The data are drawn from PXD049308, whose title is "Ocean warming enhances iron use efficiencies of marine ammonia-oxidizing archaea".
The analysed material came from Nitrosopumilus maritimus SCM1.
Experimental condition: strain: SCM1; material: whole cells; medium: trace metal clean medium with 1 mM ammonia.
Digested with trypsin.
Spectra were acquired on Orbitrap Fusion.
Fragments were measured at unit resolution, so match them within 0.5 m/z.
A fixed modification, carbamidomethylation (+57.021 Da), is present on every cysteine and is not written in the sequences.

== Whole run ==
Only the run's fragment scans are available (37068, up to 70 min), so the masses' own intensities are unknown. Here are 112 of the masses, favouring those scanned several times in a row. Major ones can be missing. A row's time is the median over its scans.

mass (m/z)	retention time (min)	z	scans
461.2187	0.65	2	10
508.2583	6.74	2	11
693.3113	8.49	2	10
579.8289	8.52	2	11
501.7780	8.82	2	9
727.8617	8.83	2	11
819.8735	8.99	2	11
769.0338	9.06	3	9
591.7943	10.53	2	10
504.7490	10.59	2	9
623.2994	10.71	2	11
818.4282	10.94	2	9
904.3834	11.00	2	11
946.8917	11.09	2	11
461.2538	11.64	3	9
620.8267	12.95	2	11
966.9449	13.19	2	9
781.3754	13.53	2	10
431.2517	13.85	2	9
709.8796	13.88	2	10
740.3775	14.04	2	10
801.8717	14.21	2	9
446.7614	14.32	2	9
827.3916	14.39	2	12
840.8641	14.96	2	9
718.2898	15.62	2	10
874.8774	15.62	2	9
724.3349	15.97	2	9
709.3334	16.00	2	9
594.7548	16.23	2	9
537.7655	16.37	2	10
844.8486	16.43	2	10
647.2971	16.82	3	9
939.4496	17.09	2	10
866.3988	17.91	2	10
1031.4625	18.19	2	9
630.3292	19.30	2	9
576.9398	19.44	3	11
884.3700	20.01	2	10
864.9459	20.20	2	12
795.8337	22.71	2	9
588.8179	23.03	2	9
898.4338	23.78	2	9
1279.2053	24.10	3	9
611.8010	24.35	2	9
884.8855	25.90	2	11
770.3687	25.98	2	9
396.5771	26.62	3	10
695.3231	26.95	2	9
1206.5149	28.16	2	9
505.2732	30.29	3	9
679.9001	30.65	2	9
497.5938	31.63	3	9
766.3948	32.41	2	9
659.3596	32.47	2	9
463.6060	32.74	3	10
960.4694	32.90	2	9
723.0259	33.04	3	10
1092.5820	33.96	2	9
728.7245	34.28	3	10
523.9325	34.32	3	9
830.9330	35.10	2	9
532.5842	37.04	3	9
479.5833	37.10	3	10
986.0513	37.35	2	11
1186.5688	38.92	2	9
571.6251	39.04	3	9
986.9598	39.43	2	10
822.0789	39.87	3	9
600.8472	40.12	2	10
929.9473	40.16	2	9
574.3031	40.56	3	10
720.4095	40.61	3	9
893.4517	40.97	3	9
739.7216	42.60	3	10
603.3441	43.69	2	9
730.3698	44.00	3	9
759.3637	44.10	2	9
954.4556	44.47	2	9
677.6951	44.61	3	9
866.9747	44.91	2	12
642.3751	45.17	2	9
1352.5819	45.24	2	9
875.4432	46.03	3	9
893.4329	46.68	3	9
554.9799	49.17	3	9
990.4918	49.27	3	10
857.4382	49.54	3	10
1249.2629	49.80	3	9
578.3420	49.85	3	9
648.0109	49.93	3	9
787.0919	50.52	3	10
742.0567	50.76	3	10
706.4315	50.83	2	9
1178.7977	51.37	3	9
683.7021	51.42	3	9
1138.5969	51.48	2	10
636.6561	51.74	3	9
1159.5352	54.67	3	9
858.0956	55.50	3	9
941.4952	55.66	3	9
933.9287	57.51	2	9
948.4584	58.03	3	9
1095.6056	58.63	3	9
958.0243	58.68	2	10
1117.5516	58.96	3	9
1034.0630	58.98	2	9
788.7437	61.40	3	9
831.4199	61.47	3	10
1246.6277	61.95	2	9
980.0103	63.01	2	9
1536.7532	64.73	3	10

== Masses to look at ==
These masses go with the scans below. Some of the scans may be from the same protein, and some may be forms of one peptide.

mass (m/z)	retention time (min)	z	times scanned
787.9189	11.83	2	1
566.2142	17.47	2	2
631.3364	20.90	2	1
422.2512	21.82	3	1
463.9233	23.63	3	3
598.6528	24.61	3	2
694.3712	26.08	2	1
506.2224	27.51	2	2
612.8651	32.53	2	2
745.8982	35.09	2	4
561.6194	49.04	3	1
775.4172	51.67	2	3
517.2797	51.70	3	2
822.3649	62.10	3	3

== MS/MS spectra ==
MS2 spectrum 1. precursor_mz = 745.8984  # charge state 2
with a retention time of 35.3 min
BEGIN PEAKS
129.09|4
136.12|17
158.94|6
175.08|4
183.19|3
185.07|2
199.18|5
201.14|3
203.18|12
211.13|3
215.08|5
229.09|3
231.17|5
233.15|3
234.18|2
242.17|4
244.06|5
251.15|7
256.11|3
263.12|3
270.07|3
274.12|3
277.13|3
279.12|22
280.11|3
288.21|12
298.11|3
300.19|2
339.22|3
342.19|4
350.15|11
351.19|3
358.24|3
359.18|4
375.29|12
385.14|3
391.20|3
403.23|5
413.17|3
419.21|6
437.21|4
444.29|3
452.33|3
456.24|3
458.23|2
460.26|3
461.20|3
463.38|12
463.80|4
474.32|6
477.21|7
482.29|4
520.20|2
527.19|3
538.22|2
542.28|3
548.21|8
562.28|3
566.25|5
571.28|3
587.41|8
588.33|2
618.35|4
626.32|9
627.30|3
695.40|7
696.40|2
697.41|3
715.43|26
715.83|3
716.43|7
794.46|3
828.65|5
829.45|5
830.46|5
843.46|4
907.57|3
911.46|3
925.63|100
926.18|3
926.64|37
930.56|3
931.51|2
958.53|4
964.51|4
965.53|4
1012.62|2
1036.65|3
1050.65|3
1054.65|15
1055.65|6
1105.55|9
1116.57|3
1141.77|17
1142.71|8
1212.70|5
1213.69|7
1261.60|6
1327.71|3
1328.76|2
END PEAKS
Proposed peptides:
1) YDASEPIQLVSLR (very strong, 99%)
Marked peaks: y1 175.08; a2 251.15; b2 279.12; y2 288.21; b3 350.15; b3 M+1 351.19; y3 375.29; b4-H2O 419.21; b4 437.21; y8^2+ 463.38; y4 474.32; a5 538.22; b5-H2O 548.21; b5 566.25; y5 587.41; y5 M+1 588.33; y6-H2O 697.41; y6 715.43; y8-H2O 907.57; y8 925.63; y9-H2O 1036.65; y9 1054.65; y9 M+1 1055.65; b10 1116.57; y10 1141.77; y10 M+1 1142.71; y11 1212.70; y12 1327.71; y12 M+1 1328.76

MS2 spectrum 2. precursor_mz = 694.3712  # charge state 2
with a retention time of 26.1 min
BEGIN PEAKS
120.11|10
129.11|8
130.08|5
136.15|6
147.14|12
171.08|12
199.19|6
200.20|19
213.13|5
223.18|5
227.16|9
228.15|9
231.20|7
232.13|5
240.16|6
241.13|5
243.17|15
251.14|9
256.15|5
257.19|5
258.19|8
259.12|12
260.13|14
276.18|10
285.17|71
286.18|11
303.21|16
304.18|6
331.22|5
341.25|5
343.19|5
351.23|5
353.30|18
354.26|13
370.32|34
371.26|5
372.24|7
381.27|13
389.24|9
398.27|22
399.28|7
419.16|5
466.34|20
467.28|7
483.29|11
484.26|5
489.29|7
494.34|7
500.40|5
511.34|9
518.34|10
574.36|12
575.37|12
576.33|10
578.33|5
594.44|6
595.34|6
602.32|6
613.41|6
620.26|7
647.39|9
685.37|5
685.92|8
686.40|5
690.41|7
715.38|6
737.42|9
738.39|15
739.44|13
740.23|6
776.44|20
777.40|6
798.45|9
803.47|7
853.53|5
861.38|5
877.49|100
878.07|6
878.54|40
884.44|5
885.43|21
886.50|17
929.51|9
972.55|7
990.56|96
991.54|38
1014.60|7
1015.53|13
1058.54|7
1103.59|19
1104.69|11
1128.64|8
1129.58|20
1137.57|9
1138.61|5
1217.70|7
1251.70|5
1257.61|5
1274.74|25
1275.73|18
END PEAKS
Proposed peptides:
1) IGNLLTEEEIEK (very strong, 99%)
Marked peaks: y1-H2O 129.11; y1 147.14; b2 171.08; a3 257.19; y2-H2O 258.19; y2-NH3 259.12; y2 276.18; b3 285.17; a4 370.32; y3-NH3 372.24; b4-NH3 381.27; y3 389.24; b4 398.27; b4 M+1 399.28; a5 483.29; b5-NH3 494.34; y4-H2O 500.40; b5 511.34; y4 518.34; b6-H2O 594.44; b6-NH3 595.34; y5 647.39; y6 776.44; y6 M+1 777.40; b8-NH3 853.53; y7 877.49; y8-H2O 972.55; y8 990.56; y8 M+1 991.54; y9 1103.59; y9 M+1 1104.69; y10 1217.70; y11-NH3 1257.61; y11 1274.74; y11 M+1 1275.73

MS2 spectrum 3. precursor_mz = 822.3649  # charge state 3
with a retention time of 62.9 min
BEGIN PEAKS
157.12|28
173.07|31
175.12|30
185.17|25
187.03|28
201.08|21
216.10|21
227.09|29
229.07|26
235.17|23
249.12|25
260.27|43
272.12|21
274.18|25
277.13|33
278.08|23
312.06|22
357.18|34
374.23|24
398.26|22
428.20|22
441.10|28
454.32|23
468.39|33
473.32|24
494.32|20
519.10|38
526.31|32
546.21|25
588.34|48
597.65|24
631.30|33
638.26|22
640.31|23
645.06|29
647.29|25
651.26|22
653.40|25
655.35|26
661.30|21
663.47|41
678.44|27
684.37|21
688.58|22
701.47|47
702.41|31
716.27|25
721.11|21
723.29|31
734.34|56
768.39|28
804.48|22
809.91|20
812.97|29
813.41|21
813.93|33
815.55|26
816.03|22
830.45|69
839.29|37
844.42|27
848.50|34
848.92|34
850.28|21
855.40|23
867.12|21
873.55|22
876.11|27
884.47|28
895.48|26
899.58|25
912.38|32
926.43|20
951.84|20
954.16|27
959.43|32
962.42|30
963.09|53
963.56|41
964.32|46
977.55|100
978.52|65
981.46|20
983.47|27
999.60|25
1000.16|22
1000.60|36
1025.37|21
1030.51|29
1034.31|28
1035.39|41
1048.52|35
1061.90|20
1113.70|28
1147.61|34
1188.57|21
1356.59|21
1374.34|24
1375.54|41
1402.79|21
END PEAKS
Proposed peptides:
1) DAQNVPDTSMNEVSHATVCFSR (strong, 90%)
Marked peaks: y1-H2O 157.12; y1 175.12; b2 187.03; b13^2+ 701.47; y14^2+ 812.97; b16^2+ 848.92; b17^2+ 899.58; y8 977.55; y8 M+1 978.52

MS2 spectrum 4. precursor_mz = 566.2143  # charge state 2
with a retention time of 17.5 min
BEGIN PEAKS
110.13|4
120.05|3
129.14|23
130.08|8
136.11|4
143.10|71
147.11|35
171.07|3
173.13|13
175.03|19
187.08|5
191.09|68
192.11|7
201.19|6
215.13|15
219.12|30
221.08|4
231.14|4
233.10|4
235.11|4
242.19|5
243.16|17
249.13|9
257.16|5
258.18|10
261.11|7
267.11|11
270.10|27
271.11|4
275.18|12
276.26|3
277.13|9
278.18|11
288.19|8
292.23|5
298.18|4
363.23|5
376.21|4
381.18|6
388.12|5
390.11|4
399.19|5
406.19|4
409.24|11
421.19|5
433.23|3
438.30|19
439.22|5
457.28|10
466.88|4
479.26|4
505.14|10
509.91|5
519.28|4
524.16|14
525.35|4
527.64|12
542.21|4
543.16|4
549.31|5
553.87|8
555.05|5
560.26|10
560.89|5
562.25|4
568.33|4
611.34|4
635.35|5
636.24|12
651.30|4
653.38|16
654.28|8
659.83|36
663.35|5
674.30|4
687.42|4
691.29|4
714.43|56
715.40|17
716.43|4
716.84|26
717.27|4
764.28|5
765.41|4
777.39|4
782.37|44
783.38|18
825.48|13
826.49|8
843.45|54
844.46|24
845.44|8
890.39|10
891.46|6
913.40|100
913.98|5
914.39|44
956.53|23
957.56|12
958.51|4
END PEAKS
Proposed peptides:
1) SMMEEDMMK (very strong, 99%)
Marked peaks: y1-H2O 129.14; y1 147.11; a2 191.09; b2-H2O 201.19; b2 219.12; y2 278.18; y3 409.24; y7^2+ 457.28; b4 479.26; y4 524.16; y4 M+1 525.35; y5-H2O 635.35; y5-NH3 636.24; y5 653.38; y5 M+1 654.28; y6-H2O 764.28; y6 782.37; y6 M+1 783.38; y7 913.40

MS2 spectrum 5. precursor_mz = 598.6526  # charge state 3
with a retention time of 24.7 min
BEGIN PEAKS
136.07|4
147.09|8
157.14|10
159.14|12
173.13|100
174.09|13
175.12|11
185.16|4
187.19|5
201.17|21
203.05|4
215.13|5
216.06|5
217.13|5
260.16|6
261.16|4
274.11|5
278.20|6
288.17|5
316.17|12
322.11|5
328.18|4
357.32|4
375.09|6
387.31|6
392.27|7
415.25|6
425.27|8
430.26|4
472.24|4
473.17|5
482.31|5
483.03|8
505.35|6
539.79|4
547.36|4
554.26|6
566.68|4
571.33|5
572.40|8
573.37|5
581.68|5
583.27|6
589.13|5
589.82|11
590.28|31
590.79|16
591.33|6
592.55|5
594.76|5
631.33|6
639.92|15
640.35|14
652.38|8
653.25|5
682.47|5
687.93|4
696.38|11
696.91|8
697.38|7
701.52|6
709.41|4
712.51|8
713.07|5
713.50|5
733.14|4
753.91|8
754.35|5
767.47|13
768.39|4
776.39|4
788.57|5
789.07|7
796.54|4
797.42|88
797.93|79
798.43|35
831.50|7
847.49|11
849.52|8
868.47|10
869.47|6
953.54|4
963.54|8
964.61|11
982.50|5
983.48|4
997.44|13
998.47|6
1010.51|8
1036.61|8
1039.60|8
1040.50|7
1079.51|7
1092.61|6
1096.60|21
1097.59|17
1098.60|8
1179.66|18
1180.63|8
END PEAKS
Proposed peptides:
1) TVSDIVSENHDPIIVR (very strong, 99%)
Marked peaks: y1-H2O 157.14; a2 173.13; b2 201.17; a3 260.16; y2 274.11; b3 288.17; y3 387.31; y10^2+ 590.28; y11^2+ 639.92; y12^2+ 696.38; y6 712.51; y13^2+ 753.91; y14^2+ 797.42; y7 849.52; y8 963.54; y9 1092.61; y10 1179.66; y10 M+1 1180.63

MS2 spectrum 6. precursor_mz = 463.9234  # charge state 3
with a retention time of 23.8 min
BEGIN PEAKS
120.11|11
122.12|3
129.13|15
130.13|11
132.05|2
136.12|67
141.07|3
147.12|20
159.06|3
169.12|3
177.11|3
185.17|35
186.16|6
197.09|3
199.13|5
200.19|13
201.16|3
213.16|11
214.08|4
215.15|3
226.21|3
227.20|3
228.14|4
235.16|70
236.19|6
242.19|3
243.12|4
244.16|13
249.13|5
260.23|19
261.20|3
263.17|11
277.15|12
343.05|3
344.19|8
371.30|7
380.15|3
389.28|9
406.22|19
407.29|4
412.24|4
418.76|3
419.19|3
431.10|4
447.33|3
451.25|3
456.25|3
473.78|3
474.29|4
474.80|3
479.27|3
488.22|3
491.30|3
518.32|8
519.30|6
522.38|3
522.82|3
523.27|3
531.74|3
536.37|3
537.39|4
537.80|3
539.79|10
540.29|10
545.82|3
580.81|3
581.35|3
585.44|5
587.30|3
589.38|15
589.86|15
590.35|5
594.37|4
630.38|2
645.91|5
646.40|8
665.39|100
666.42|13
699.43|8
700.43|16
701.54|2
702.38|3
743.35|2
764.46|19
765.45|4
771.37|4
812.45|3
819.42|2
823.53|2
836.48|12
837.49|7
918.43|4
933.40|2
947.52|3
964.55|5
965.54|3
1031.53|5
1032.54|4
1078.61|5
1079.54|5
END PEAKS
Proposed peptides:
1) VLVNQHYEFLK (strong, 90%)
Marked peaks: imm. F 120.11; y1-H2O 129.13; imm. Y 136.12; y1 147.12; a2 185.17; b2 213.16; y2 260.23; y3-H2O 389.28; y4-H2O 518.32; y8^2+ 539.79; y9^2+ 589.38; y5 699.43; y6 836.48; y6 M+1 837.49; y7 964.55; y8 1078.61

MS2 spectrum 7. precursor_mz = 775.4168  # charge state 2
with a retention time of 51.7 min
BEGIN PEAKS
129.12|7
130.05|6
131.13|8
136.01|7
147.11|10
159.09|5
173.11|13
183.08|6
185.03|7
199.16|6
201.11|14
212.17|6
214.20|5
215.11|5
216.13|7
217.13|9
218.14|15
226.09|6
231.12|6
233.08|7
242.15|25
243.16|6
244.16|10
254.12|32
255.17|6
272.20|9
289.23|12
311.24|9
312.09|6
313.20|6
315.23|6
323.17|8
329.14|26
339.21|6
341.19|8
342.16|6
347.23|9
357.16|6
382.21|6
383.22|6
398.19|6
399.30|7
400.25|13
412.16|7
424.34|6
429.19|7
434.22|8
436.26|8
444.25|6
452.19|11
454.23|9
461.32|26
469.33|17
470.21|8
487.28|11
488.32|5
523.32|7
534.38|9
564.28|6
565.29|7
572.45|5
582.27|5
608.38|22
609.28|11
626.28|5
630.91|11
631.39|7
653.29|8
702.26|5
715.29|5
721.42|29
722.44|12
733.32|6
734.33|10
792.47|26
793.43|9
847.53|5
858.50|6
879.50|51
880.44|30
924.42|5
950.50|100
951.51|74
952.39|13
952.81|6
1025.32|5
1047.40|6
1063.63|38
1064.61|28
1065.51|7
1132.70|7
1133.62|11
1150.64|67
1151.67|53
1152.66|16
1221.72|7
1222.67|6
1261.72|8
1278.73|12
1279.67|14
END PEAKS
Proposed peptides:
1) ASLQSIASALFNEAK (very strong, 99%)
Marked peaks: y1-H2O 129.12; a2 131.13; y1 147.11; b2 159.09; y2-NH3 201.11; y2 218.14; a3 244.16; b3-H2O 254.12; b3 272.20; y3-H2O 329.14; y3 347.23; b4-H2O 382.21; b4 400.25; y4-NH3 444.25; y4 461.32; b5-H2O 469.33; b5 487.28; a6 572.45; b6-H2O 582.27; y5 608.38; y5 M+1 609.28; y12-H2O^2+ 630.91; y6 721.42; y6 M+1 722.44; y7 792.47; y7 M+1 793.43; y8 879.50; y8 M+1 880.44; y9 950.50; y9 M+1 951.51; y10 1063.63; y10 M+1 1064.61; y11-H2O 1132.70; y11-NH3 1133.62; y11 1150.64; y11 M+1 1151.67; y12-NH3 1261.72; y12 1278.73

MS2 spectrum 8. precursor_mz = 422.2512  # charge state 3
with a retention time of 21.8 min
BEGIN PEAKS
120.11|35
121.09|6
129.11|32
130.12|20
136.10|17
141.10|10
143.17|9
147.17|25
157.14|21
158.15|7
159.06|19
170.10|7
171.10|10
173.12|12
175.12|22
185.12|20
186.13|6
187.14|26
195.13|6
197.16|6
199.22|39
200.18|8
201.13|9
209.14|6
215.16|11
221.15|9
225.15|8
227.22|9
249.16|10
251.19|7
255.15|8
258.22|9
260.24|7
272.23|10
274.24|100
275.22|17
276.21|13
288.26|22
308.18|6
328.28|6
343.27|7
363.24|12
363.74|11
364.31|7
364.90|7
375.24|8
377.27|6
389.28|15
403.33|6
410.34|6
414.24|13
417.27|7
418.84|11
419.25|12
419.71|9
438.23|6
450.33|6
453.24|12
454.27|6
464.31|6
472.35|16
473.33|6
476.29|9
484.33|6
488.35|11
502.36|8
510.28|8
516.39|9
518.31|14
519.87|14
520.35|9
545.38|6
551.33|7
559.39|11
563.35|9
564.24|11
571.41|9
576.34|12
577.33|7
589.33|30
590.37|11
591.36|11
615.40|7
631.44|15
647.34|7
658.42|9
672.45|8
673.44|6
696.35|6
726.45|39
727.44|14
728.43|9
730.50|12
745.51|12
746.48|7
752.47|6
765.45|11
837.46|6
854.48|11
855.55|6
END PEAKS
Proposed peptides:
1) ILALQHSIDVR (very strong, 99%)
Marked peaks: y1-H2O 157.14; y1 175.12; y3^2+ 195.13; a2 199.22; b2 227.22; y2 274.24; y6^2+ 363.74; y3 389.28; y4 502.36; y9^2+ 519.87; y10^2+ 576.34; y5 589.33; y5 M+1 590.37; b6-H2O 658.42; y6 726.45; y6 M+1 727.44; b7-H2O 745.51; y7 854.48; y7 M+1 855.55

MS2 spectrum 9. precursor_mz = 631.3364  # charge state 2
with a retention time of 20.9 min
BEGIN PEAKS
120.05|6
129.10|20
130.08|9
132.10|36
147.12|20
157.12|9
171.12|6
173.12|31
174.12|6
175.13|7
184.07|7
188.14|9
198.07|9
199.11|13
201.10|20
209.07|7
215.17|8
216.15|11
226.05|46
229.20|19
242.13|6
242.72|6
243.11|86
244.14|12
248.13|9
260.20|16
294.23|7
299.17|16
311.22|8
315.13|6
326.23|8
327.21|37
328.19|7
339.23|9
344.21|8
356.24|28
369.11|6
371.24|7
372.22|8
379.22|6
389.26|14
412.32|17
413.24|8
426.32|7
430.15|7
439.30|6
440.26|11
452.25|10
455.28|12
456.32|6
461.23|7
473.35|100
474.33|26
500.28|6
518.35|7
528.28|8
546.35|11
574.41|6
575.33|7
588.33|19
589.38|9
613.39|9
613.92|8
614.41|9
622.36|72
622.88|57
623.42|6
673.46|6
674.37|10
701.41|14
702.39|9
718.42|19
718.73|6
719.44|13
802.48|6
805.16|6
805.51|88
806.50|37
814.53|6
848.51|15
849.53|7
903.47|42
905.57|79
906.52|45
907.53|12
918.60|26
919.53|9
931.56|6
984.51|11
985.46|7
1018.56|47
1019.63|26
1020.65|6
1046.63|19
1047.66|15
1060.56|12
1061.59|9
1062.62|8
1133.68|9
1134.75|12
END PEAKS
Proposed peptides:
1) QSGAISSIEEIK (very strong, 99%)
Marked peaks: y1-H2O 129.10; y1 147.12; a2 188.14; b2-H2O 198.07; b2-NH3 199.11; b2 216.15; y2 260.20; b4-H2O 326.23; b4-NH3 327.21; b4 344.21; y3-H2O 371.24; y3-NH3 372.22; y3 389.26; b5-H2O 439.30; b5-NH3 440.26; y4-H2O 500.28; y4 518.35; b7-H2O or y5-H2O 613.39; p-H2O^2+ 622.36; y6-NH3 701.41; y6 718.42; y7 805.51; y7 M+1 806.50; y8 918.60; y8 M+1 919.53; b10-H2O 984.51; y10 1046.63; y10 M+1 1047.66; y11 1133.68

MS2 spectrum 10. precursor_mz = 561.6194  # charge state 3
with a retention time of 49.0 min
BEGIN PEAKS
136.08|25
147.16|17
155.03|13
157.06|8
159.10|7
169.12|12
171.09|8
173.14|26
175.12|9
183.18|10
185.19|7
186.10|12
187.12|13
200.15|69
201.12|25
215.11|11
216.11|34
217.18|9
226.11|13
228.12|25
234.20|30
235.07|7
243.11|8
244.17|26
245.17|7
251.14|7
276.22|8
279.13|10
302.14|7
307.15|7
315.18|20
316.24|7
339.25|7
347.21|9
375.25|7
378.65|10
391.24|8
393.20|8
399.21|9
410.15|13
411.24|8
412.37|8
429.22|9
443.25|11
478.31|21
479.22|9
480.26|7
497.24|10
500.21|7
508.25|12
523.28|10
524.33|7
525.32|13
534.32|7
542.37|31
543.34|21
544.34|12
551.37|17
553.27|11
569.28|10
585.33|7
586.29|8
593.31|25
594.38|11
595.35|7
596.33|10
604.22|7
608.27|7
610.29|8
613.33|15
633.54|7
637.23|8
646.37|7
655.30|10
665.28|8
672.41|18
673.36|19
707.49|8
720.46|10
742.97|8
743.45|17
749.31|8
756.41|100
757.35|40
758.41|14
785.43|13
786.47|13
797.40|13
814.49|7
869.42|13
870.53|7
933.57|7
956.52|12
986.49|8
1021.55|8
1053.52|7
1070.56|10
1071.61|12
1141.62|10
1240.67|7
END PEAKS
Proposed peptides:
1) NITNVANSLYDMISK (very strong, 99%)
Marked peaks: imm. Y 136.08; y1 147.16; a2 200.15; y2-H2O 216.11; b2 228.12; y2 234.20; y3 347.21; b4 443.25; y4 478.31; y4 M+1 479.22; b5-NH3 525.32; b5 542.37; a6 585.33; y5 593.31; y5 M+1 594.38; b6-NH3 596.33; b6 613.33; y6 756.41; y6 M+1 757.35; b8 814.49; y7 869.42; y7 M+1 870.53; y8 956.52; y9-NH3 1053.52; y9 1070.56; y10 1141.62; y11 1240.67

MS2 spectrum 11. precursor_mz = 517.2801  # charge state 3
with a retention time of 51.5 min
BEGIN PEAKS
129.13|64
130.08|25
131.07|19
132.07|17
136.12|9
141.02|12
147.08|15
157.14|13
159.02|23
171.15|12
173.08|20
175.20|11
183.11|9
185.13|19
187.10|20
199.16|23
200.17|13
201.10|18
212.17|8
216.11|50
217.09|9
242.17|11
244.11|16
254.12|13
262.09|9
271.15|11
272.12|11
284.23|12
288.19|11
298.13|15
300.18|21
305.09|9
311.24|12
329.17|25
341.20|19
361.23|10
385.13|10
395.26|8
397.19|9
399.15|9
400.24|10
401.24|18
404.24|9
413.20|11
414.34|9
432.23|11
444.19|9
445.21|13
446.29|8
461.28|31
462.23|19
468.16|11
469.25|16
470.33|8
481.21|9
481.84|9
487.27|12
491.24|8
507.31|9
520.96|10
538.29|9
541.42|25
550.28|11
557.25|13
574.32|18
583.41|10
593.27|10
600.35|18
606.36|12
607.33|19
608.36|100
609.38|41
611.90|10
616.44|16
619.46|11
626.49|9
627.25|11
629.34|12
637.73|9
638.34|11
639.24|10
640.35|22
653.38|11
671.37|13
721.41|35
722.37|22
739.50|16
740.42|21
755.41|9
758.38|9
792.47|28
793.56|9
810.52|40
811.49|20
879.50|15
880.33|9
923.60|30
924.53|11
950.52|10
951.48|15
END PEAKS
The same neutral mass as scan 7, in a different charge state and at about the same time. The peaks in common include scan 7's b5, y1, y4, y5, y6, y7, y8 and y9.
Proposed peptides:
1) ASLQSIASALFNEAK (very strong, 99%)
Marked peaks: y1-H2O 129.13; y1 147.08; b2 159.02; b3 272.12; y3-H2O 329.17; b4 400.24; y4 461.28; b5-H2O 469.25; b5 487.27; b6 600.35; y5 608.36; y5 M+1 609.38; b7 671.37; y6 721.41; b8 758.38; y7 792.47; y7 M+1 793.56; y8 879.50; y8 M+1 880.33; y9 950.52

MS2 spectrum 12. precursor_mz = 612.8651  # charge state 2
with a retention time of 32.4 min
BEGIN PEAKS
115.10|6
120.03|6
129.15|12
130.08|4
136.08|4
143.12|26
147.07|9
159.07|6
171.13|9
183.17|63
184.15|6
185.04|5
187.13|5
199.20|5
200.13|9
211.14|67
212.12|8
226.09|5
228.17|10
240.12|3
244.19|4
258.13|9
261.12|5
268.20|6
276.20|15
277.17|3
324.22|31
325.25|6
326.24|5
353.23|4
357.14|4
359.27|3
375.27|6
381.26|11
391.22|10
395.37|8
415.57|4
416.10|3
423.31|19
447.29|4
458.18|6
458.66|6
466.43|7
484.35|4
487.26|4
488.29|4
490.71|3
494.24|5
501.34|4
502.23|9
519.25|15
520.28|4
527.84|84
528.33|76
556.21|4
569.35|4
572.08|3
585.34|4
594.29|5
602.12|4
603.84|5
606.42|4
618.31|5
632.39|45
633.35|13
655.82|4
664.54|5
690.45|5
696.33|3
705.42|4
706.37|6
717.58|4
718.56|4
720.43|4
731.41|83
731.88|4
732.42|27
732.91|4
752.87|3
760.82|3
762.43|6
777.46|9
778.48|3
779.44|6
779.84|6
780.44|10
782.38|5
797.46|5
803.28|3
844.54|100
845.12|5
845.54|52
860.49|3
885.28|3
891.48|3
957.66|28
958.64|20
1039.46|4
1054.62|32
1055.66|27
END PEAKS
Proposed peptides:
1) GIPLIVIQDEK (very strong, 99%)
Marked peaks: y1-H2O 129.15; a2 143.12; y1 147.07; b2 171.13; a3 240.12; y2-H2O 258.13; b3 268.20; y2 276.20; a4 353.23; b4 381.26; y3 391.22; y4-H2O 501.34; y4-NH3 502.23; y4 519.25; y4 M+1 520.28; y9^2+ 527.84; y5 632.39; y5 M+1 633.35; y6 731.41; y7 844.54; y8 957.66; y8 M+1 958.64; y9 1054.62; y9 M+1 1055.66

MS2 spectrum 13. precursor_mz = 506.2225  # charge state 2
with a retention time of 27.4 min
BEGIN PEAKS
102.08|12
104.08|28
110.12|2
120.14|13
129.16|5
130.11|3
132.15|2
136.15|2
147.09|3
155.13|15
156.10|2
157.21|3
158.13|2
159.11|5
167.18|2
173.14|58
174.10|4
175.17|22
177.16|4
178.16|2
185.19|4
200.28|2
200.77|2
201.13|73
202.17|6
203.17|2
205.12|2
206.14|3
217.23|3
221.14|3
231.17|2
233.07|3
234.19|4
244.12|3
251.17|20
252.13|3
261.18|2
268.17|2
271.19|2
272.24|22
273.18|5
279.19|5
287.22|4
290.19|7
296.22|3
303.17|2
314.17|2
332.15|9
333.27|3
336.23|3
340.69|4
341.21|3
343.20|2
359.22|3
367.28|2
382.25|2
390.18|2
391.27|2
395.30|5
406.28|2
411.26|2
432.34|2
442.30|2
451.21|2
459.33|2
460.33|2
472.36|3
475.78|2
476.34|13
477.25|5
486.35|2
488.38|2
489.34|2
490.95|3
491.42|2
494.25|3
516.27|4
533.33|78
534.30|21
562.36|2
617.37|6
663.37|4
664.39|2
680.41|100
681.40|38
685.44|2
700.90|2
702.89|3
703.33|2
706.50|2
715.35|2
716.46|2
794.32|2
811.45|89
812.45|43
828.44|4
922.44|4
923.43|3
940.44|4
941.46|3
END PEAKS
Proposed peptides:
1) AEMFGWDR (very strong, 99%)
Marked peaks: imm. M 104.08; imm. F 120.14; y1-H2O 157.21; imm. W 159.11; a2 173.14; y1 175.17; b2 201.13; y2-H2O 272.24; y2 290.19; b3-H2O 314.17; b3 332.15; y3 476.34; y3 M+1 477.25; y4-NH3 516.27; y4 533.33; y4 M+1 534.30; y5-NH3 663.37; y5-NH3 M+1 664.39; y5 680.41; y5 M+1 681.40; y6 811.45; y6 M+1 812.45; y7-H2O 922.44; y7 940.44

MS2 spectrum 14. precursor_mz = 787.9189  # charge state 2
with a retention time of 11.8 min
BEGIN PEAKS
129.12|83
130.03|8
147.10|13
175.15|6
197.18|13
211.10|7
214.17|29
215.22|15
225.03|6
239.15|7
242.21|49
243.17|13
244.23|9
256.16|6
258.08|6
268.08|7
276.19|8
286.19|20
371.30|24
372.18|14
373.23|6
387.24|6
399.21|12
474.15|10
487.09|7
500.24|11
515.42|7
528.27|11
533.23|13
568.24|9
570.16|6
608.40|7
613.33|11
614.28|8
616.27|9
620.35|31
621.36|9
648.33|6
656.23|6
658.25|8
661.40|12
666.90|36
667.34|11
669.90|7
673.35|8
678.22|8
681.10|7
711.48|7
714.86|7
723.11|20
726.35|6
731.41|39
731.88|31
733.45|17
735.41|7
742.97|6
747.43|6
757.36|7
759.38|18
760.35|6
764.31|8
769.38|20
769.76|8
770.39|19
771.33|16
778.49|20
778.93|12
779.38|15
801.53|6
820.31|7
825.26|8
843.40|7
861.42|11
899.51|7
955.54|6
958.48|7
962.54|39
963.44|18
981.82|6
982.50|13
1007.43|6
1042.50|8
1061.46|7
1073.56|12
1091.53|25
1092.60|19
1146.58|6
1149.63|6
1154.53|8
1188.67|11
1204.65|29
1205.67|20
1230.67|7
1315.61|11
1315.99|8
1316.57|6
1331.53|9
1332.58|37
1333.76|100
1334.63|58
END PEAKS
Proposed peptides:
1) IKELETQISEQEK (very strong, 99%)
Marked peaks: y1-H2O 129.12; y1 147.10; a2 214.17; b2 242.21; y2 276.19; b3 371.30; y3-NH3 387.24; y4 533.23; b5 613.33; y5 620.35; y5 M+1 621.36; y11^2+ 667.34; y12^2+ 731.41; y6 733.45; p-H2O^2+ 778.93; y7-H2O 843.40; y7 861.42; b8 955.54; y8 962.54; y8 M+1 963.44; b9 1042.50; y9-H2O 1073.56; y9 1091.53; y9 M+1 1092.60; y10 1204.65; y10 M+1 1205.67; y11 1333.76; y11 M+1 1334.63

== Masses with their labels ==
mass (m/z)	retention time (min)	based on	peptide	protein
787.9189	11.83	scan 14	IKELETQISEQEK	NFACT RNA-binding domain-containing protein (A9A546)
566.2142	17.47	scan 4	SMMEEDMMK	Blue (Type 1) copper domain protein (A9A4P7)
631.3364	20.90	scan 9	QSGAISSIEEIK	NFACT RNA-binding domain-containing protein (A9A546)
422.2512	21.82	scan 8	ILALQHSIDVR	NFACT RNA-binding domain-containing protein (A9A546)
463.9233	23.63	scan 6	VLVNQHYEFLK	DEAD/DEAH box helicase domain protein (A9A2C9)
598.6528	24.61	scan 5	TVSDIVSENHDPIIVR	NFACT RNA-binding domain-containing protein (A9A546)
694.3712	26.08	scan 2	IGNLLTEEEIEK	NFACT RNA-binding domain-containing protein (A9A546)
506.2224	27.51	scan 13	AEMFGWDR	Blue (Type 1) copper domain protein (A9A4P7)
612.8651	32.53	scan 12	GIPLIVIQDEK	NFACT RNA-binding domain-containing protein (A9A546)
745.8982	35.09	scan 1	YDASEPIQLVSLR	Blue (Type 1) copper domain protein (A9A4P7)
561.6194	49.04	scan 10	NITNVANSLYDMISK	NFACT RNA-binding domain-containing protein (A9A546)
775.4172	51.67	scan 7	ASLQSIASALFNEAK	NFACT RNA-binding domain-containing protein (A9A546)
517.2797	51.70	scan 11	ASLQSIASALFNEAK	NFACT RNA-binding domain-containing protein (A9A546)
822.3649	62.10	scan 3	DAQNVPDTSMNEVSHATVCFSR	NFACT RNA-binding domain-containing protein (A9A546)

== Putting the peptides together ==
- Scans 1, 4 and 13: 3 peptides of Blue (Type 1) copper domain protein (Nmar_1129, A9A4P7). These scans cover residues 176-183, 216-228 and 296-304 of its 454 residues.
- Scans 2, 3, 5, 7, 8, 9, 10, 11, 12 and 14: 9 peptides of NFACT RNA-binding domain-containing protein (Nmar_0055, A9A546). These scans cover residues 131-141, 208-219, 227-242, 294-306, 317-331, 357-367, 374-388, 390-401 and 485-506 of its 652 residues.